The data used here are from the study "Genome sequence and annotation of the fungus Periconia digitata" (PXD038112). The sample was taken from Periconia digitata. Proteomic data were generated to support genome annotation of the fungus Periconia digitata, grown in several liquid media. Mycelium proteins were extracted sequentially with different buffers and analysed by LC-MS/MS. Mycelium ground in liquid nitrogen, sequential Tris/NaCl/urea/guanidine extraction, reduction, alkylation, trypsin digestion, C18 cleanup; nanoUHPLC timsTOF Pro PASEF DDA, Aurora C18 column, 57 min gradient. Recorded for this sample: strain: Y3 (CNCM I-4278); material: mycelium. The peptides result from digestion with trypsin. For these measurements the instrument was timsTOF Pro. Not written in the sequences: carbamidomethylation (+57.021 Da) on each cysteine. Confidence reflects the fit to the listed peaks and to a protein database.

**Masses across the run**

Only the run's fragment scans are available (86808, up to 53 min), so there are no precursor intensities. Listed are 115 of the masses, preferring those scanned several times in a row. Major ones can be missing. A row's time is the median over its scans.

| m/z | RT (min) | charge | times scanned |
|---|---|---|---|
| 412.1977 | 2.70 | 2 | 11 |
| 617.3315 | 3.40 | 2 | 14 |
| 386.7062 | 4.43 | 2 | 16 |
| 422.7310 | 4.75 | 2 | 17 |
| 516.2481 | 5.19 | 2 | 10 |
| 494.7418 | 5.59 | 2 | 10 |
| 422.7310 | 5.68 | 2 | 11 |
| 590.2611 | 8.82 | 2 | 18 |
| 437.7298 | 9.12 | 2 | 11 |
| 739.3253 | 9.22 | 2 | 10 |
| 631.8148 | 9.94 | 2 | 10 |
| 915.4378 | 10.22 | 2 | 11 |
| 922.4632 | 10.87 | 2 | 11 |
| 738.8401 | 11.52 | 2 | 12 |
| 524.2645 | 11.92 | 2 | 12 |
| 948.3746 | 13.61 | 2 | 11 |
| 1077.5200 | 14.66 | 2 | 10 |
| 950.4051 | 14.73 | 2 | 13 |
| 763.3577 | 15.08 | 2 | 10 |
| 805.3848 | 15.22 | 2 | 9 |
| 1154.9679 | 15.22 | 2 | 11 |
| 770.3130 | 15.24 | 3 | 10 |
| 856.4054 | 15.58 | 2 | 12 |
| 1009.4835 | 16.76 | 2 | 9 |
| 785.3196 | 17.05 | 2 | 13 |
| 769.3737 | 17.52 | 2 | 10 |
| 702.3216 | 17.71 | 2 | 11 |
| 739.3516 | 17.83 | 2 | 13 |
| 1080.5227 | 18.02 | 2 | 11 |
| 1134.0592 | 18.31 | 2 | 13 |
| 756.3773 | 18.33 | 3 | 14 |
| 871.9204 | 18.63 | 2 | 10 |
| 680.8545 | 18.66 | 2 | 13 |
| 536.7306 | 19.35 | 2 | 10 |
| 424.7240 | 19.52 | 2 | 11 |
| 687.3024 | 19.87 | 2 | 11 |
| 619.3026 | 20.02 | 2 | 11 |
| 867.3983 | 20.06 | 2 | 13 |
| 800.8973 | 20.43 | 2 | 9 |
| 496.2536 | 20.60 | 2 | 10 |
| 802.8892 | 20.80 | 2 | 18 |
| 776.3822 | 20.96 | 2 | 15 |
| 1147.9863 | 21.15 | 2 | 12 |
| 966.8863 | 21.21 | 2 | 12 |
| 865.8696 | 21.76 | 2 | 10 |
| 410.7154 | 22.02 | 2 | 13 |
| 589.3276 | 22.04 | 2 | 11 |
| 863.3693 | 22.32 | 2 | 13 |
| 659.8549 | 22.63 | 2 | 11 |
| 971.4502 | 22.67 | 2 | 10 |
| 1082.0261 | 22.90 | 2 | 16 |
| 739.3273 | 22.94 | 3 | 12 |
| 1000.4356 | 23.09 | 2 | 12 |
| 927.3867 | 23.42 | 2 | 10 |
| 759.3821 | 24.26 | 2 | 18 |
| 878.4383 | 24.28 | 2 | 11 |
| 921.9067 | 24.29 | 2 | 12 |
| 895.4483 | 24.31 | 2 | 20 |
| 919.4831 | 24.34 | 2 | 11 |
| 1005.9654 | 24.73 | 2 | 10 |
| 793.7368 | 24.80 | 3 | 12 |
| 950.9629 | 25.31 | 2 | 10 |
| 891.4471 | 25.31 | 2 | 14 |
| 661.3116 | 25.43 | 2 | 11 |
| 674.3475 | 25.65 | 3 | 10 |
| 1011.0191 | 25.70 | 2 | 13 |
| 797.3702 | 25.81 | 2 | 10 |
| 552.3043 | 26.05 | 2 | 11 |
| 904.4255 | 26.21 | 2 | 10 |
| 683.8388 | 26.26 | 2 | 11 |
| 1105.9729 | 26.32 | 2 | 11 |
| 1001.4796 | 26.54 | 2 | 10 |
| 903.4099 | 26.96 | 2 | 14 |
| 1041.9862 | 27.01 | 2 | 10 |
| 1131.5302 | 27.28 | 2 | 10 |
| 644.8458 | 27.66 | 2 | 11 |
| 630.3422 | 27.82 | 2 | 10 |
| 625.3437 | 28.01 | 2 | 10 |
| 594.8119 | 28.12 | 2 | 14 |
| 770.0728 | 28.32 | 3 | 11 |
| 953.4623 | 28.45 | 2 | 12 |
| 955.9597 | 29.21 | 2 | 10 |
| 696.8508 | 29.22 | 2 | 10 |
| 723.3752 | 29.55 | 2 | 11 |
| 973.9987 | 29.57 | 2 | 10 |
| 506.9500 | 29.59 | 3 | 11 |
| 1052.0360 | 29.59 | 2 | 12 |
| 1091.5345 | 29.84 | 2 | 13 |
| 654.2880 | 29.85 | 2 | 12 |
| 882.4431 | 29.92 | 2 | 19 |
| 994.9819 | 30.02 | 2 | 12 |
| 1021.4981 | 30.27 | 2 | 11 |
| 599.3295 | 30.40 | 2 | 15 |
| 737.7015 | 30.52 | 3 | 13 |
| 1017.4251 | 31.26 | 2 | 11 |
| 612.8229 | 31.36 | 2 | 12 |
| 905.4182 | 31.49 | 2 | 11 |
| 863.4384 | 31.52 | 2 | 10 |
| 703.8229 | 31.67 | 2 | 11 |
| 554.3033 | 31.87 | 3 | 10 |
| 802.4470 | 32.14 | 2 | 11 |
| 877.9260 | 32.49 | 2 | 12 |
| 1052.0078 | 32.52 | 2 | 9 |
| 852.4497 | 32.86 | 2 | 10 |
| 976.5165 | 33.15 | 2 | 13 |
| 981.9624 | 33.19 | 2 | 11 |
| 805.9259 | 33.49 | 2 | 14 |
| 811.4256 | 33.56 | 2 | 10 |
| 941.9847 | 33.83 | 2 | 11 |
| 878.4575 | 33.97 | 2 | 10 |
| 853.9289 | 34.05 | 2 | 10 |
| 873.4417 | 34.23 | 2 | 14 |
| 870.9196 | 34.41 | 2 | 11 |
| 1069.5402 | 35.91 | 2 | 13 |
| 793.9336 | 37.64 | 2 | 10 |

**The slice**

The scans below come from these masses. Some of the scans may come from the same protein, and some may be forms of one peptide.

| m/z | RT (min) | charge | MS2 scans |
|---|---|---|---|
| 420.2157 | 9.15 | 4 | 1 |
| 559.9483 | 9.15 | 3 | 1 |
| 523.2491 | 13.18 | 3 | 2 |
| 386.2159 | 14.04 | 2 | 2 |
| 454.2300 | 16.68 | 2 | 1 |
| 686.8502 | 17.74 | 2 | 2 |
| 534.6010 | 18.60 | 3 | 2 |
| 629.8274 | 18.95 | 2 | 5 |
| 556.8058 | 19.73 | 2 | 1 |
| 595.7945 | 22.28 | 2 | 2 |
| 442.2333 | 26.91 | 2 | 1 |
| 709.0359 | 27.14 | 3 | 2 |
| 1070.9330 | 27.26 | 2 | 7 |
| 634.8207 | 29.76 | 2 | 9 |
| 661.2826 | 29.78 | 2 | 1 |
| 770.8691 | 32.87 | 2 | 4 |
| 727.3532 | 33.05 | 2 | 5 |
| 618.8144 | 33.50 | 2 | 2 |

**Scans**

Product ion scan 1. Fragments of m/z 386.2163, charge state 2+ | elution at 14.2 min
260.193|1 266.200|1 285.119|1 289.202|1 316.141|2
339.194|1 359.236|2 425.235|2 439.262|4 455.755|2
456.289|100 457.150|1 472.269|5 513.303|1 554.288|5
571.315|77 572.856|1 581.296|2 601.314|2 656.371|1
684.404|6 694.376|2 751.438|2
Suggested sequence: SLDPALR
Estimated confidence: tentative, 50%
Could also be: SIDPALR, tentative, 50%
These differ only by I and L, which have the same mass.
Annotated peaks (first sequence): 359.236 y3, 439.262 y4-NH3, 456.289 y4, 554.288 y5-NH3, 571.315 y5, 684.404 y6

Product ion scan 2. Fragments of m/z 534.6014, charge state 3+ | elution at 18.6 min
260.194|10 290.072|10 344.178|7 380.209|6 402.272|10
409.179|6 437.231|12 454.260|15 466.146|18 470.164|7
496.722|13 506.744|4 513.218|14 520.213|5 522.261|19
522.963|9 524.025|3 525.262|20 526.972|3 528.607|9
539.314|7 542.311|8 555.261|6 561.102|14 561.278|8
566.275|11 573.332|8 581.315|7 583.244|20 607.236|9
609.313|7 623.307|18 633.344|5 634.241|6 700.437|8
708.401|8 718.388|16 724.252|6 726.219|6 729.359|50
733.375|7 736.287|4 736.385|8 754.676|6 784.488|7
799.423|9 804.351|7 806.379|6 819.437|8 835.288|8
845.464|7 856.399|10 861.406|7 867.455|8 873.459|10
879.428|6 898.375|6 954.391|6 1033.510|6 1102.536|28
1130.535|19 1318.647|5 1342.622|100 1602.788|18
Suggested sequence: HGDVITIHPCPDIK
Estimated confidence: confident, 99%
Could also be: none found
Annotated peaks: 260.194 y2, 409.179 b4, 437.231 b8++, 454.260 y4-H2O, 470.164 internal PCPD, 522.261 b5, 528.607 parent-H2O+++, 623.307 b6, 708.401 a7, 718.388 b7-H2O, 729.359 y6, 736.385 b7, 873.459 b8, 1102.536 a10, 1130.535 b10, 1342.622 b12

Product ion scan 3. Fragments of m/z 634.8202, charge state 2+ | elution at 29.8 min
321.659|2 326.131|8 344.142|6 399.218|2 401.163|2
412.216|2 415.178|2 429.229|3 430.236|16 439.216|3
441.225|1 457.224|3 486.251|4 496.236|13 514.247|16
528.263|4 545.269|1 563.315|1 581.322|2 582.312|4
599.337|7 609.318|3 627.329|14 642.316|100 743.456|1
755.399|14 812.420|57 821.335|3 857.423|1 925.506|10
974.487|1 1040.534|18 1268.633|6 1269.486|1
Suggested sequence: EVDIGIPDPTGR
Estimated confidence: confident, 99%
Could also be: none found
Annotated peaks: 321.659 y6++, 326.131 b3-H2O, 344.142 b3, 399.218 internal DIGI, 429.229 a4, 430.236 y4, 439.216 b4-H2O, 457.224 b4, 486.251 a5, 496.236 b5-H2O, 514.247 b5, 545.269 y5, 599.337 a6, 609.318 b6-H2O, 627.329 b6, 642.316 y6, 755.399 y7, 812.420 y8, 925.506 y9, 1040.534 y10, 1268.633 parent

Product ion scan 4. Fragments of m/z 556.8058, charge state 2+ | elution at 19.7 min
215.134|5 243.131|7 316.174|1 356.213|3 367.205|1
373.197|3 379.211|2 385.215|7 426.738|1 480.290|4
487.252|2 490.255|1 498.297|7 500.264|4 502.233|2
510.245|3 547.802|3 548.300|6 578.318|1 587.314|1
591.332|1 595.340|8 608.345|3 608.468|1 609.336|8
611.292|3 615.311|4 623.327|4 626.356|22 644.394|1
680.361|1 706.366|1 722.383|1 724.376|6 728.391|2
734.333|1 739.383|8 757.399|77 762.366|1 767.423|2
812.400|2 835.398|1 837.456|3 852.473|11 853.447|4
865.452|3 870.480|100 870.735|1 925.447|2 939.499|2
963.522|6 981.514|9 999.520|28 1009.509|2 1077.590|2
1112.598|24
Suggested sequence: LEIMQIHTK
Estimated confidence: confident, 99%
Could also be: none found
Annotated peaks: 215.134 a2, 243.131 b2, 356.213 b3, 367.205 y3-H2O, 385.215 y3, 426.738 y7-H2O++, 480.290 y4-H2O, 487.252 b4, 498.297 y4, 500.264 y8++, 510.245 internal MQIH, 547.802 parent-H2O++, 548.300 parent-NH3++, 587.314 a5, 608.345 y5-H2O, 609.336 y5-NH3, 615.311 b5, 626.356 y5, 728.391 b6, 739.383 y6-H2O, 757.399 y6, 837.456 a7, 852.473 y7-H2O, 853.447 y7-NH3, 865.452 b7, 870.480 y7, 981.514 y8-H2O, 999.520 y8, 1112.598 parent

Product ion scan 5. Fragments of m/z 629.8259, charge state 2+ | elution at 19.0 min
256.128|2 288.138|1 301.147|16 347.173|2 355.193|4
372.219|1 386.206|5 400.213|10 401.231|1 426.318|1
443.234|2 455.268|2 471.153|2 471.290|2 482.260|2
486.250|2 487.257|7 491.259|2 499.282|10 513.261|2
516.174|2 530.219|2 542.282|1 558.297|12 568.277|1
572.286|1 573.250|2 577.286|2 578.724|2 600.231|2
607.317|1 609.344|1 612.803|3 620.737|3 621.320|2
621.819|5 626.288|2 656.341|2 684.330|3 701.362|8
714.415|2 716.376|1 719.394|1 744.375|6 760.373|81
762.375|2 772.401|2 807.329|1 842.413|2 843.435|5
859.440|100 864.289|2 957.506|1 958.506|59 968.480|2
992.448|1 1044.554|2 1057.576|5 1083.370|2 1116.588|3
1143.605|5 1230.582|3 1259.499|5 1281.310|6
Suggested sequence: SNVVVMAATNRP
Estimated confidence: confident, 99%
Could also be: none found
Annotated peaks: 301.147 b3, 372.219 a4, 386.206 y3, 400.213 b4, 443.234 internal ATNR, 471.290 a5, 482.260 b5-NH3, 487.257 y4, 499.282 b5, 558.297 y5, 572.286 b11++, 621.320 parent-NH3++, 684.330 b7-NH3, 701.362 b7, 760.373 y7, 772.401 b8, 842.413 y8-NH3, 859.440 y8, 958.506 y9, 1057.576 y10, 1143.605 b11

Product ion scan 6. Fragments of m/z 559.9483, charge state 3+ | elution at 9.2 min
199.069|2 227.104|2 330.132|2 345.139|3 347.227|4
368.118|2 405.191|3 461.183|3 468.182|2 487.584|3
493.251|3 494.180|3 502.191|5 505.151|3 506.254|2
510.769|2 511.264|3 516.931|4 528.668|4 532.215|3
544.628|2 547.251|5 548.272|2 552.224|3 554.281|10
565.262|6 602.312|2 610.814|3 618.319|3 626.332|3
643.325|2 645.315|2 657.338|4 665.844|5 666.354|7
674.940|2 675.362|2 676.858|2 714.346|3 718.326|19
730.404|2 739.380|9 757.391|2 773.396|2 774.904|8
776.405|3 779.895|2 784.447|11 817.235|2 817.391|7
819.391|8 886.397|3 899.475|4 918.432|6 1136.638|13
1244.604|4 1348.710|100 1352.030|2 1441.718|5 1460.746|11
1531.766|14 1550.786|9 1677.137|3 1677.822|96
Suggested sequence: [Acetyl]-SAEPDHSKPKPDLSK
Estimated confidence: confident, 99%
Could also be: none found
Annotated peaks: 330.132 b3, 347.227 y3, 554.281 parent-NH3+++, 626.332 y11++, 665.844 y12-H2O++, 666.354 y12-NH3++, 714.346 b13-NH3++, 739.380 y13++, 774.904 y14++, 784.447 y7, 1136.638 y10, 1348.710 y12, 1460.746 y13-NH3, 1531.766 b14

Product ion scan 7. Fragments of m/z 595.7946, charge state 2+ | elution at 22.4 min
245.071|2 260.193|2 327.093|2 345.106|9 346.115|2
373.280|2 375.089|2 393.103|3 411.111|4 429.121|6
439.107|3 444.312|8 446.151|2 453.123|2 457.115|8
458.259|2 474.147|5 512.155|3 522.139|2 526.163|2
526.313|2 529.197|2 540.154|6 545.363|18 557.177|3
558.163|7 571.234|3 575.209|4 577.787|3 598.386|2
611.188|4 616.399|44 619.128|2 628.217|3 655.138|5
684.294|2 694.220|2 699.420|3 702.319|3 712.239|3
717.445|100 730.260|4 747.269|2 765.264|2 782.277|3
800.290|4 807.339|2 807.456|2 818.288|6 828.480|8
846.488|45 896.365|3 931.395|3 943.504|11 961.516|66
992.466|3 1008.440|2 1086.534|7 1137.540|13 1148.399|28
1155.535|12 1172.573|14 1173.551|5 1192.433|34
Suggested sequence: DNDETATAILK
Estimated confidence: confident, 99%
Could also be: none found
Annotated peaks: 260.193 y2, 327.093 b3-H2O, 345.106 b3, 373.280 y3, 444.312 y4, 446.151 a4, 457.115 b4-NH3, 474.147 b4, 545.363 y5, 557.177 b5-H2O, 558.163 b5-NH3, 598.386 y6-H2O, 616.399 y6, 628.217 b6-H2O, 717.445 y7, 730.260 b7-NH3, 747.269 b7, 800.290 b8-H2O, 828.480 y8-H2O, 846.488 y8, 931.395 b9, 943.504 y9-H2O, 961.516 y9

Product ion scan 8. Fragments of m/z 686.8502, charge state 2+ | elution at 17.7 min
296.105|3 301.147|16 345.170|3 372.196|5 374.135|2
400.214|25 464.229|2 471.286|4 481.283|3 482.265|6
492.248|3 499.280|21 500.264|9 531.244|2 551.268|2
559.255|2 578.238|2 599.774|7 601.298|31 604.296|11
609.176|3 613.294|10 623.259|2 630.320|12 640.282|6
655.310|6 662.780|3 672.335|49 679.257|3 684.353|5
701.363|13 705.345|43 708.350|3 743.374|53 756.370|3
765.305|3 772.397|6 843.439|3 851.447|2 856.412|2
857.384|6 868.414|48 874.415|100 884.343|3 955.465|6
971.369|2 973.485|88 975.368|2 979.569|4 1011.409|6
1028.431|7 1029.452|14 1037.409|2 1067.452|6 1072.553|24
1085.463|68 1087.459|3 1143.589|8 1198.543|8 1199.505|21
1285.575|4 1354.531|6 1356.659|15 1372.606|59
Relative to scan 5, this peptide measures about 114.05 Da heavier. Recurring here: that scan's b3, b4, b5, b7, b8 and b11. Moved by the same mass: scan 5's y3 to 500.264 (y4 here), y4 to 601.298 (y5 here), y5 to 672.335 (y6 here), y7 to 874.415 (y8 here), y8 to 973.485 (y9 here).
Suggested sequence: SNVVVMAATNRPN
Estimated confidence: confident, 99%
Could also be: none found
Annotated peaks: 301.147 b3, 372.196 y7++, 400.214 b4, 471.286 a5, 481.283 b5-H2O, 482.265 b5-NH3, 499.280 b5, 500.264 y4, 601.298 y5, 613.294 b6-NH3, 630.320 b6, 655.310 y6-NH3, 672.335 y6, 701.363 b7, 743.374 y7, 772.397 b8, 856.412 b9-NH3, 857.384 y8-NH3, 874.415 y8, 955.465 y9-H2O, 973.485 y9, 1072.553 y10, 1143.589 b11

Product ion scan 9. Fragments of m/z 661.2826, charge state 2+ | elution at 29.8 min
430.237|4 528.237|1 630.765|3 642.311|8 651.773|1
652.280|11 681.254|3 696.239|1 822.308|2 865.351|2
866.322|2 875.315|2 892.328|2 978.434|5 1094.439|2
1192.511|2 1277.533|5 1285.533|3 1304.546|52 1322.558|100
Suggested sequence: EVDIGIPDPTGR plus an iron(III) ion in place of three protons (+52.911 Da), site not determined
Estimated confidence: tentative, 40%
Could also be: other, tentative, 60%
Annotated peaks: 430.237 y4, 652.280 parent-H2O++, 865.351 y8, 892.328 b8, 978.434 y9, 1192.511 y11

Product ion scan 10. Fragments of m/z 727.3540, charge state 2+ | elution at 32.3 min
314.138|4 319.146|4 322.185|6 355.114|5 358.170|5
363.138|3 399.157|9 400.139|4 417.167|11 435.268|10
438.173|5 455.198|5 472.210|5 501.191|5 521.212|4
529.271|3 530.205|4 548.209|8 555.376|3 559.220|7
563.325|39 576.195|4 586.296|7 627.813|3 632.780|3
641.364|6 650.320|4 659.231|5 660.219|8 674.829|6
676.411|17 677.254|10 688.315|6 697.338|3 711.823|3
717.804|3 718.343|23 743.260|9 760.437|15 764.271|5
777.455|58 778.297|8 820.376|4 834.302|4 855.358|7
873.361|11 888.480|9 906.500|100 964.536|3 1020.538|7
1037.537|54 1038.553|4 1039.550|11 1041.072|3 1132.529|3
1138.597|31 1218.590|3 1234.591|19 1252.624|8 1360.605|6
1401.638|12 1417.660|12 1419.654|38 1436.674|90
Suggested sequence: SNNTMETLQLFR
Estimated confidence: confident, 99%
Could also be: none found
Annotated peaks: 322.185 y2, 399.157 b4-H2O, 400.139 b4-NH3, 417.167 b4, 435.268 y3, 548.209 b5, 563.325 y4, 660.219 b6-NH3, 674.829 y11-H2O++, 676.411 y5, 677.254 b6, 718.343 parent-H2O++, 777.455 y6, 778.297 b7, 888.480 y7-H2O, 906.500 y7, 1037.537 y8, 1132.529 b10, 1252.624 y10

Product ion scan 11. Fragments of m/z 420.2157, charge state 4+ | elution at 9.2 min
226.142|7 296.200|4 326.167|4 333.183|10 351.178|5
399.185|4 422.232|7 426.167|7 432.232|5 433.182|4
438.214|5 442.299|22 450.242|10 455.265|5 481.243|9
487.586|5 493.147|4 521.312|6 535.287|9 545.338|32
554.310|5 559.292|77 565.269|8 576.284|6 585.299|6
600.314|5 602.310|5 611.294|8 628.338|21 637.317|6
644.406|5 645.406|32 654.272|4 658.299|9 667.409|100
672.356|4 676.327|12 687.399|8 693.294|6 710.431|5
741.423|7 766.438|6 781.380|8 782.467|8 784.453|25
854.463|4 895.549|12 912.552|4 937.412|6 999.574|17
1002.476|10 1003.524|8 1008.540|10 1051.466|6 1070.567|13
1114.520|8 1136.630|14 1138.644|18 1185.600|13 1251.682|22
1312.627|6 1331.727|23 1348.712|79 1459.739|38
Same neutral mass as scan 6, in a different charge state and at about the same time. The peaks in common include that scan's y7, y10 and y12.
Suggested sequence: [Acetyl]-SAEPDHSKPKPDLSK
Estimated confidence: confident, 99%
Could also be: none found
Annotated peaks: 326.167 internal PDL, 450.242 y12+++, 565.269 internal PDHSK, 687.399 y6, 766.438 y7-H2O, 784.453 y7, 912.552 y8, 999.574 y9, 1136.630 y10, 1348.712 y12, 1459.739 y13-H2O

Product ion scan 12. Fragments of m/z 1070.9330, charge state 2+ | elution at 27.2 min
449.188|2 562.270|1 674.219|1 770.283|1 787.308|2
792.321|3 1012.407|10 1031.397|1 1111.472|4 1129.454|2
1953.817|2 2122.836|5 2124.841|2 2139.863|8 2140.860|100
Suggested sequence: EDEEGNLNEVGYDDIGGCR
Estimated confidence: fairly confident, 90%
Could also be: none found
Annotated peaks: 449.188 y4, 562.270 y5, 674.219 b6, 770.283 b7-NH3, 787.308 b7, 792.321 y7, 1012.407 y9, 1111.472 y10, 1129.454 b10, 2140.860 parent

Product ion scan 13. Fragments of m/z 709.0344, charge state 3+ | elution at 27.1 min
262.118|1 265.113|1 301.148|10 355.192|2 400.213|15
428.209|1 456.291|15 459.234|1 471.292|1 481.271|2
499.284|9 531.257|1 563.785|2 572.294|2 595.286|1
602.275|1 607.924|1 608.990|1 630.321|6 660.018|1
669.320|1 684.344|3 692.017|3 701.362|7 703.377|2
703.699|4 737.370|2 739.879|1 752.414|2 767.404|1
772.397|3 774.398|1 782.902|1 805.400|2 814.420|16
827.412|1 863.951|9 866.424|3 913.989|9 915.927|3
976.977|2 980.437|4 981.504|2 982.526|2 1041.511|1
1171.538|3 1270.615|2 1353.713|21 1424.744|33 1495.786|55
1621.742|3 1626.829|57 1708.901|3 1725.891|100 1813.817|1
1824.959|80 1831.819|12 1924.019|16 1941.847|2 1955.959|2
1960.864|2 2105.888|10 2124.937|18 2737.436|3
Relative to scan 8, this peptide measures about 752.40 Da heavier. The peaks in common include scan 8's b3, b4, b5, b6, b7 and b8. Shifted by that mass: that scan's y5 to 1353.713 (y12 here), y6 to 1424.744 (y13 here), y7 to 1495.786 (y14 here), y8 to 1626.829 (y15 here), y9 to 1725.891 (y16 here).
Suggested sequence: SNVVVMAATNRPNSIDPALR
Estimated confidence: fairly confident, 90%
Could also be: none found
Annotated peaks: 301.148 b3, 400.213 b4, 456.291 y4, 471.292 a5, 481.271 b5-H2O, 499.284 b5, 563.785 b11-NH3++, 572.294 b11++, 608.990 y17+++, 630.321 b6, 669.320 b13-NH3++, 684.344 b7-NH3, 701.362 b7, 739.879 y14-NH3++, 772.397 b8, 805.400 y15-NH3++, 982.526 y9, 1353.713 y12, 1424.744 y13, 1495.786 y14, 1626.829 y15, 1725.891 y16, 1824.959 y17, 1924.019 y18

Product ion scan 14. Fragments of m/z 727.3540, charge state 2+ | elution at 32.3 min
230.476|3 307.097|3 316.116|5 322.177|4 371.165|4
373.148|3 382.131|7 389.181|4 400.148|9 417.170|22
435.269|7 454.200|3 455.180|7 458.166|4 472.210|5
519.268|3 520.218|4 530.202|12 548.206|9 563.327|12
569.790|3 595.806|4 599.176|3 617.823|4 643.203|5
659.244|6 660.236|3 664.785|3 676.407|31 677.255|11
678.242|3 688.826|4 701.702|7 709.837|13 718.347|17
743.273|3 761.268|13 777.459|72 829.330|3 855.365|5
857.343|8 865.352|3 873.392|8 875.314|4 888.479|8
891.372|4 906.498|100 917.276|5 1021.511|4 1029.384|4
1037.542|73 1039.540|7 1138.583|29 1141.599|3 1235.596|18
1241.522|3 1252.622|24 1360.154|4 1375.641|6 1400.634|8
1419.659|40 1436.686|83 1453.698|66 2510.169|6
The same precursor as scan 10 and at about the same time. The peaks in common include that scan's b6, y3, y4, y5, y6, y7, y8 and y10.
Suggested sequence: SNNTMETLQLFR
Estimated confidence: confident, 99%
Could also be: none found
Annotated peaks: 400.148 b4-NH3, 417.170 b4, 435.269 y3, 519.268 y8++, 520.218 a5, 530.202 b5-H2O, 548.206 b5, 563.327 y4, 569.790 y9++, 617.823 y10-H2O++, 659.244 b6-H2O, 660.236 b6-NH3, 676.407 y5, 677.255 b6, 718.347 parent-H2O++, 761.268 b7-NH3, 777.459 y6, 888.479 y7-H2O, 891.372 b8, 906.498 y7, 1037.542 y8, 1138.583 y9, 1235.596 y10-NH3, 1252.622 y10, 1453.698 parent

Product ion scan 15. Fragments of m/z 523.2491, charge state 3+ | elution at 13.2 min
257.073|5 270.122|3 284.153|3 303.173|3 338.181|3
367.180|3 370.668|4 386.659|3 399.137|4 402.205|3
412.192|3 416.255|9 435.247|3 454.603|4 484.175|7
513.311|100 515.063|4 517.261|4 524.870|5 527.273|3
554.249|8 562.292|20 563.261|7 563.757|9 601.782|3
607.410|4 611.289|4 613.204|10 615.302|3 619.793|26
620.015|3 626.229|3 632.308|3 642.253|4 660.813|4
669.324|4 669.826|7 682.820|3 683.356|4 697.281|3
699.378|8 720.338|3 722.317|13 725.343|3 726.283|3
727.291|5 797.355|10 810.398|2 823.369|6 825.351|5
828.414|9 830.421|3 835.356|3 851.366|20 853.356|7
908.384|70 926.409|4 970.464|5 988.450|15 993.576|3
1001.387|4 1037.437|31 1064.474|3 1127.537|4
Suggested sequence: ETVIHCEGEPIQR
Estimated confidence: confident, 99%
Could also be: none found
Annotated peaks: 303.173 y2, 370.668 b6++, 416.255 y3, 513.311 y4, 517.261 parent-H2O+++, 554.249 y9-H2O++, 562.292 b5-H2O, 563.261 y9++, 611.289 y10-NH3++, 619.793 y10++, 660.813 y11-NH3++, 669.324 y11++, 699.378 y6, 722.317 b6-H2O, 810.398 y7-H2O, 828.414 y7, 851.366 b7-H2O, 908.384 b8-H2O, 926.409 b8, 988.450 y8, 1037.437 b9-H2O

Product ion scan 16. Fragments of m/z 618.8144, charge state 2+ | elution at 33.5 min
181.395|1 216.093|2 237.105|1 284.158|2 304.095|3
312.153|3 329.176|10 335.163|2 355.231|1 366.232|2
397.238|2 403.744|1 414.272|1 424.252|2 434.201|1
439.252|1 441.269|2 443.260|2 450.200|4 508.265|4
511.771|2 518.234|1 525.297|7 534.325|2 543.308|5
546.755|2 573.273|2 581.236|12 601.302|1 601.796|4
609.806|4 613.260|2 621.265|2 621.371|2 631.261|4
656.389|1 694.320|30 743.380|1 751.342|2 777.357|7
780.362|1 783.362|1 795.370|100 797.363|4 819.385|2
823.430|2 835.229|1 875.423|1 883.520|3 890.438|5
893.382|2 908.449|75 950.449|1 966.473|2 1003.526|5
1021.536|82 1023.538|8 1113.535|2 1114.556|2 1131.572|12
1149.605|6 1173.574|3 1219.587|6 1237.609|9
Suggested sequence: SQLLTLMDGMK
Estimated confidence: confident, 99%
Could also be: none found
Annotated peaks: 216.093 b2, 304.095 internal MDG, 312.153 b3-NH3, 329.176 b3, 355.231 internal QLL, 424.252 b4-H2O, 450.200 y4, 525.297 b5-H2O, 543.308 b5, 581.236 y5, 609.806 parent-H2O++, 656.389 b6, 694.320 y6, 777.357 y7-H2O, 795.370 y7, 890.438 y8-H2O, 908.449 y8, 1003.526 y9-H2O, 1021.536 y9, 1131.572 y10-H2O, 1149.605 y10

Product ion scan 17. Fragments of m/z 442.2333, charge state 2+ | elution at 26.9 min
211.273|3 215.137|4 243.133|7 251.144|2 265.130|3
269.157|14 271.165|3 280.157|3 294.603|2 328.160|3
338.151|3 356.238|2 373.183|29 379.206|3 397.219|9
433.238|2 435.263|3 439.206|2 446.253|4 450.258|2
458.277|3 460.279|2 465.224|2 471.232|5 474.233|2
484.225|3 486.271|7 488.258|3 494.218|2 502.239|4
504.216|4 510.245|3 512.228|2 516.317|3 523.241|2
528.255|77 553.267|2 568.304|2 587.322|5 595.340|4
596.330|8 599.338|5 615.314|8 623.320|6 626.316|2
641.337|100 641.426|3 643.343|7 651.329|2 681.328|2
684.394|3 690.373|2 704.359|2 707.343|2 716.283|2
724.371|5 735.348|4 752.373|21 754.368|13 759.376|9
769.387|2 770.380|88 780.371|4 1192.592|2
Against scan 4, this peptide measures about 229.14 Da lighter. The peaks in common include scan 4's b2 and b5. Moved by the same mass: scan 4's y4 to 269.157 (y2 here), y5 to 397.219 (y3 here), y6 to 528.255 (y4 here), y7 to 641.337 (y5 here), y8 to 770.380 (y6 here).
Suggested sequence: LEIMQIH
Estimated confidence: confident, 99%
Could also be: none found
Annotated peaks: 215.137 a2, 243.133 b2, 269.157 y2, 379.206 y3-H2O, 397.219 y3, 433.238 parent-H2O++, 486.271 internal IMQI, 510.245 y4-H2O, 528.255 y4, 615.314 b5, 641.337 y5, 752.373 y6-H2O, 770.380 y6

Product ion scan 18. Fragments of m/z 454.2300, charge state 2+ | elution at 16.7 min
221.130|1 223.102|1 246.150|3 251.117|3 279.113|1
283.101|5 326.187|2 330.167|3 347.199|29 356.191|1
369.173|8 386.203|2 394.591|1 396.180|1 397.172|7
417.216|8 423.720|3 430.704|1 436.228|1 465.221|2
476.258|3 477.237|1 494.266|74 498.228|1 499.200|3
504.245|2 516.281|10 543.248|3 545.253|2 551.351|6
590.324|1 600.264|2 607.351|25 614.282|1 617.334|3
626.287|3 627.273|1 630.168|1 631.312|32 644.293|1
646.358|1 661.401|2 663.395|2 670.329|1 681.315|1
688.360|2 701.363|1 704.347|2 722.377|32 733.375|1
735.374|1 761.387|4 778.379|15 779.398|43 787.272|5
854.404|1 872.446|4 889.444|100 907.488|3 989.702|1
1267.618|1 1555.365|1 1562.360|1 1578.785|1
Suggested sequence: QGDLFTAR
Estimated confidence: confident, 99%
Could also be: none found
Annotated peaks: 283.101 b3-H2O, 347.199 y3, 396.180 b4-H2O, 397.172 b4-NH3, 476.258 y4-H2O, 477.237 y4-NH3, 494.266 y4, 543.248 b5-H2O, 590.324 y5-NH3, 607.351 y5, 644.293 b6-H2O, 722.377 y6, 761.387 y7-H2O, 779.398 y7
Further peaks fit a co-eluting peptide: MFDVGGQR/2 at m/z 455.21, with 279.113 b2, 417.216 y4, 516.281 y5, 631.312 y6, 778.379 y7

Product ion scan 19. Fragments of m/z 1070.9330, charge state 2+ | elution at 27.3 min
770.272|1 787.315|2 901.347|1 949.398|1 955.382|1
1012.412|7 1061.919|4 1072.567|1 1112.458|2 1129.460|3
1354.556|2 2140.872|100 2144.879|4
The same precursor as scan 12 and at about the same time. The peaks in common include scan 12's b7, b10 and y9.
Suggested sequence: EDEEGNLNEVGYDDIGGCR
Estimated confidence: tentative, 60%
Could also be: other, tentative, 40%
Annotated peaks: 770.272 b7-NH3, 787.315 b7, 901.347 b8, 955.382 y8, 1012.412 y9, 1061.919 parent-H2O++, 1129.460 b10, 1354.556 y12, 2140.872 parent

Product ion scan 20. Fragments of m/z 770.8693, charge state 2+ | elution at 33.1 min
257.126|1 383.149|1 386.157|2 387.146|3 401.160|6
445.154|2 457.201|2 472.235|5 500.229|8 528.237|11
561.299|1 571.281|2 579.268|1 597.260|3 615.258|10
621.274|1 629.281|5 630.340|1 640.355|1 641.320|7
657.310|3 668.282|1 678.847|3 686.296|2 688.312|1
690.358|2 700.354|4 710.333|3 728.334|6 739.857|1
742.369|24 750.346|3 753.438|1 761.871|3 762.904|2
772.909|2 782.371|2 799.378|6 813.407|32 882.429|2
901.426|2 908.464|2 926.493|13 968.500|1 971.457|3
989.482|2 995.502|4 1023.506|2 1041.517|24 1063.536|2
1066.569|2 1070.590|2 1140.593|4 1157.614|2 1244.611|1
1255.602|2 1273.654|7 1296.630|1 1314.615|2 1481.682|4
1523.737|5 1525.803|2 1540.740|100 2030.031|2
Suggested sequence: LGDDVDLATIAAETH
Estimated confidence: confident, 99%
Could also be: none found
Annotated peaks: 257.126 y2, 383.149 b4-H2O, 386.157 y3, 387.146 internal GDDV, 401.160 b4, 445.154 internal DDVD, 457.201 y4, 472.235 a5, 500.229 b5, 528.237 y5, 615.258 b6, 641.320 y6, 710.333 b7-H2O, 728.334 b7, 742.369 y7, 761.871 parent-H2O++, 799.378 b8, 813.407 y8, 882.429 b9-H2O, 908.464 y9-H2O, 926.493 y9, 995.502 b10-H2O, 1023.506 y10-H2O, 1041.517 y10, 1140.593 y11, 1255.602 y12, 1540.740 parent

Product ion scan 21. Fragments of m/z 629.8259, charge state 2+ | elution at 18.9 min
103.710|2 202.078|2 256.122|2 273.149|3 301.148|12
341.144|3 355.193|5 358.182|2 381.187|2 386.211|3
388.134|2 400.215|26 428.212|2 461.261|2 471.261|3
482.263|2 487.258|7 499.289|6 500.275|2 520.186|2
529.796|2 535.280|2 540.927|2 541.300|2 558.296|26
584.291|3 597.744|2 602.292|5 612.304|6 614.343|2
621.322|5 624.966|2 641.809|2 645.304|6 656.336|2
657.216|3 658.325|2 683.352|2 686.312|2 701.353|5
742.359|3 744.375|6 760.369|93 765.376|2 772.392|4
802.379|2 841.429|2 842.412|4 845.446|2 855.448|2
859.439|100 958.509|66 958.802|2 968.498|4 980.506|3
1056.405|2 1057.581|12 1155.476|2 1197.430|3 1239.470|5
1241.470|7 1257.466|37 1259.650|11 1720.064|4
Same precursor as scan 5 and at about the same time. The peaks in common include scan 5's b8, y3, y4, y5, y7, y8, y9 and y10.
Suggested sequence: SNVVVMAATNRP
Estimated confidence: confident, 99%
Could also be: none found
Annotated peaks: 202.078 b2, 273.149 a3, 301.148 b3, 386.211 y3, 400.215 b4, 482.263 b5-NH3, 487.258 y4, 499.289 b5, 558.296 y5, 612.304 y6-NH3, 621.322 parent-NH3++, 683.352 b7-H2O, 701.353 b7, 742.359 y7-H2O, 760.369 y7, 772.392 b8, 841.429 y8-H2O, 842.412 y8-NH3, 859.439 y8, 958.509 y9, 1057.581 y10

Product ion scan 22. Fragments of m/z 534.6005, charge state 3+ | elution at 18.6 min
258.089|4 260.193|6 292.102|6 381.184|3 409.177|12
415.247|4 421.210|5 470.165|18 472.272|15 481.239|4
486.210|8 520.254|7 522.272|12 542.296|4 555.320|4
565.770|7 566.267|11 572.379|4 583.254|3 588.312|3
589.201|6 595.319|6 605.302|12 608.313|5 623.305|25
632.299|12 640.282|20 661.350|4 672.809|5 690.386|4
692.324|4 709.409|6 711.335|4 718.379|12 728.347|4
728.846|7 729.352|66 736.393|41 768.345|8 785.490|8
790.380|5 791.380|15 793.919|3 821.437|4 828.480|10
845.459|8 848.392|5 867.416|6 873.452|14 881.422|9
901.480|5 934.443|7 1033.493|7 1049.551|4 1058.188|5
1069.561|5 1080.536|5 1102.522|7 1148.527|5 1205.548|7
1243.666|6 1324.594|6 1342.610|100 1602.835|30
Same precursor as scan 2 and at about the same time. The peaks in common include scan 2's b4, b5, b6, b7, b8, b12, y2 and y6.
Suggested sequence: HGDVITIHPCPDIK
Estimated confidence: confident, 99%
Could also be: none found
Annotated peaks: 258.089 internal PC, 260.193 y2, 292.102 b3-H2O, 381.184 a4, 409.177 b4, 470.165 internal PCPD, 472.272 y4, 481.239 y8-H2O++, 522.272 b5, 565.770 b10++, 588.312 y10-H2O++, 605.302 b6-H2O, 623.305 b6, 632.299 y5, 711.335 y6-H2O, 718.379 b7-H2O, 728.347 b13++, 728.846 b13++ iso1, 729.352 y6, 736.393 b7, 845.459 a8, 848.392 y7-H2O, 873.452 b8, 1080.536 y9, 1324.594 b12-H2O, 1342.610 b12

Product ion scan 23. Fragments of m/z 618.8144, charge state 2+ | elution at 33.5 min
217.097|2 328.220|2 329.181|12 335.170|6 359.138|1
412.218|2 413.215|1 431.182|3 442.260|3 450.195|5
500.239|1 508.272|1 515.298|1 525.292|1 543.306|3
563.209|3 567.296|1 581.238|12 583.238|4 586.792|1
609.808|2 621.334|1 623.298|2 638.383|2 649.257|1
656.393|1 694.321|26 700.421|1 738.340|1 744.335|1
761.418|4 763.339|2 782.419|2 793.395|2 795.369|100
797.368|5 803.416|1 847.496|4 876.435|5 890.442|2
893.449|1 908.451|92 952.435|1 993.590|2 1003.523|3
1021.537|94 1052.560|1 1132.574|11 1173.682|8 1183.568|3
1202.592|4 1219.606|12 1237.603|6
The same precursor as scan 16 and at about the same time. The peaks in common include that scan's b5, b6, y4, y5, y6, y7, y8 and y9.
Suggested sequence: SQLLTLMDGMK
Estimated confidence: confident, 99%
Could also be: none found
Annotated peaks: 328.220 internal LLT, 329.181 b3, 335.170 y3, 442.260 b4, 450.195 y4, 525.292 b5-H2O, 543.306 b5, 581.238 y5, 609.808 parent-H2O++, 638.383 b6-H2O, 656.393 b6, 694.321 y6, 795.369 y7, 890.442 y8-H2O, 908.451 y8, 1003.523 y9-H2O, 1021.537 y9, 1132.574 y10-NH3

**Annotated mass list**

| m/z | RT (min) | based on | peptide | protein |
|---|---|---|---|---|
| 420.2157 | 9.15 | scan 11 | [Acetyl]-SAEPDHSKPKPDLSK | Cell division control protein 48 (A0A9W4XYZ5) |
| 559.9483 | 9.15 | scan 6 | [Acetyl]-SAEPDHSKPKPDLSK | Cell division control protein 48 (A0A9W4XYZ5) |
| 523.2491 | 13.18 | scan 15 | ETVIHCEGEPIQR | Cell division control protein 48 (A0A9W4XYZ5) |
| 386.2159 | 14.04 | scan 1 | SLDPALR (I or L uncertain) | Cell division control protein 48 (A0A9W4XYZ5) |
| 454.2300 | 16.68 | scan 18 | QGDLFTAR | Cell division control protein 48 (A0A9W4XYZ5) |
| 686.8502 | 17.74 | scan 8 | SNVVVMAATNRPN | Cell division control protein 48 (A0A9W4XYZ5) |
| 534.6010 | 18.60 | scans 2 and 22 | HGDVITIHPCPDIK | Cell division control protein 48 (A0A9W4XYZ5) |
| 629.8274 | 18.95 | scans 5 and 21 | SNVVVMAATNRP | Cell division control protein 48 (A0A9W4XYZ5) |
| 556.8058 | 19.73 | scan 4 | LEIMQIHTK | Cell division control protein 48 (A0A9W4XYZ5) |
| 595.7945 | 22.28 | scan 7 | DNDETATAILK | Cell division control protein 48 (A0A9W4XYZ5) |
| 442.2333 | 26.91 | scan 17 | LEIMQIH | Cell division control protein 48 (A0A9W4XYZ5) |
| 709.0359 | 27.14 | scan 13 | SNVVVMAATNRPNSIDPALR | Cell division control protein 48 (A0A9W4XYZ5) |
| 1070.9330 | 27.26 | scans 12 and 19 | EDEEGNLNEVGYDDIGGCR | Cell division control protein 48 (A0A9W4XYZ5) |
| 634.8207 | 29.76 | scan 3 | EVDIGIPDPTGR | Cell division control protein 48 (A0A9W4XYZ5) |
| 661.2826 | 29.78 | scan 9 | EVDIGIPDPTGR plus an iron(III) ion in place of three protons (+52.911 Da), site not determined (only a guess) | Cell division control protein 48 (A0A9W4XYZ5), if the peptide is right |
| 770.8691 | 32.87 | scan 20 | LGDDVDLATIAAETH | Cell division control protein 48 (A0A9W4XYZ5) |
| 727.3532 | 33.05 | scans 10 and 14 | SNNTMETLQLFR | Cell division control protein 48 (A0A9W4XYZ5) |
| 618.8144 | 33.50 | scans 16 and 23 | SQLLTLMDGMK | Cell division control protein 48 (A0A9W4XYZ5) |

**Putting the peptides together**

- Scans 1, 2, 3, 4, 5, 6, 7, 8, 10, 11, 12, 13, 14, 15, 16, 17, 18, 20, 21, 22 and 23: 16 peptides of Cell division control protein 48 (PDIGIT_LOCUS14113, A0A9W4XYZ5). These scans cover residues 2-16, 25-35, 59-70, 113-126, 165-172, 196-227, 343-353, 356-375, 383-403 and 407-421 of its 819 residues. Scans 9 and 19 may belong here too.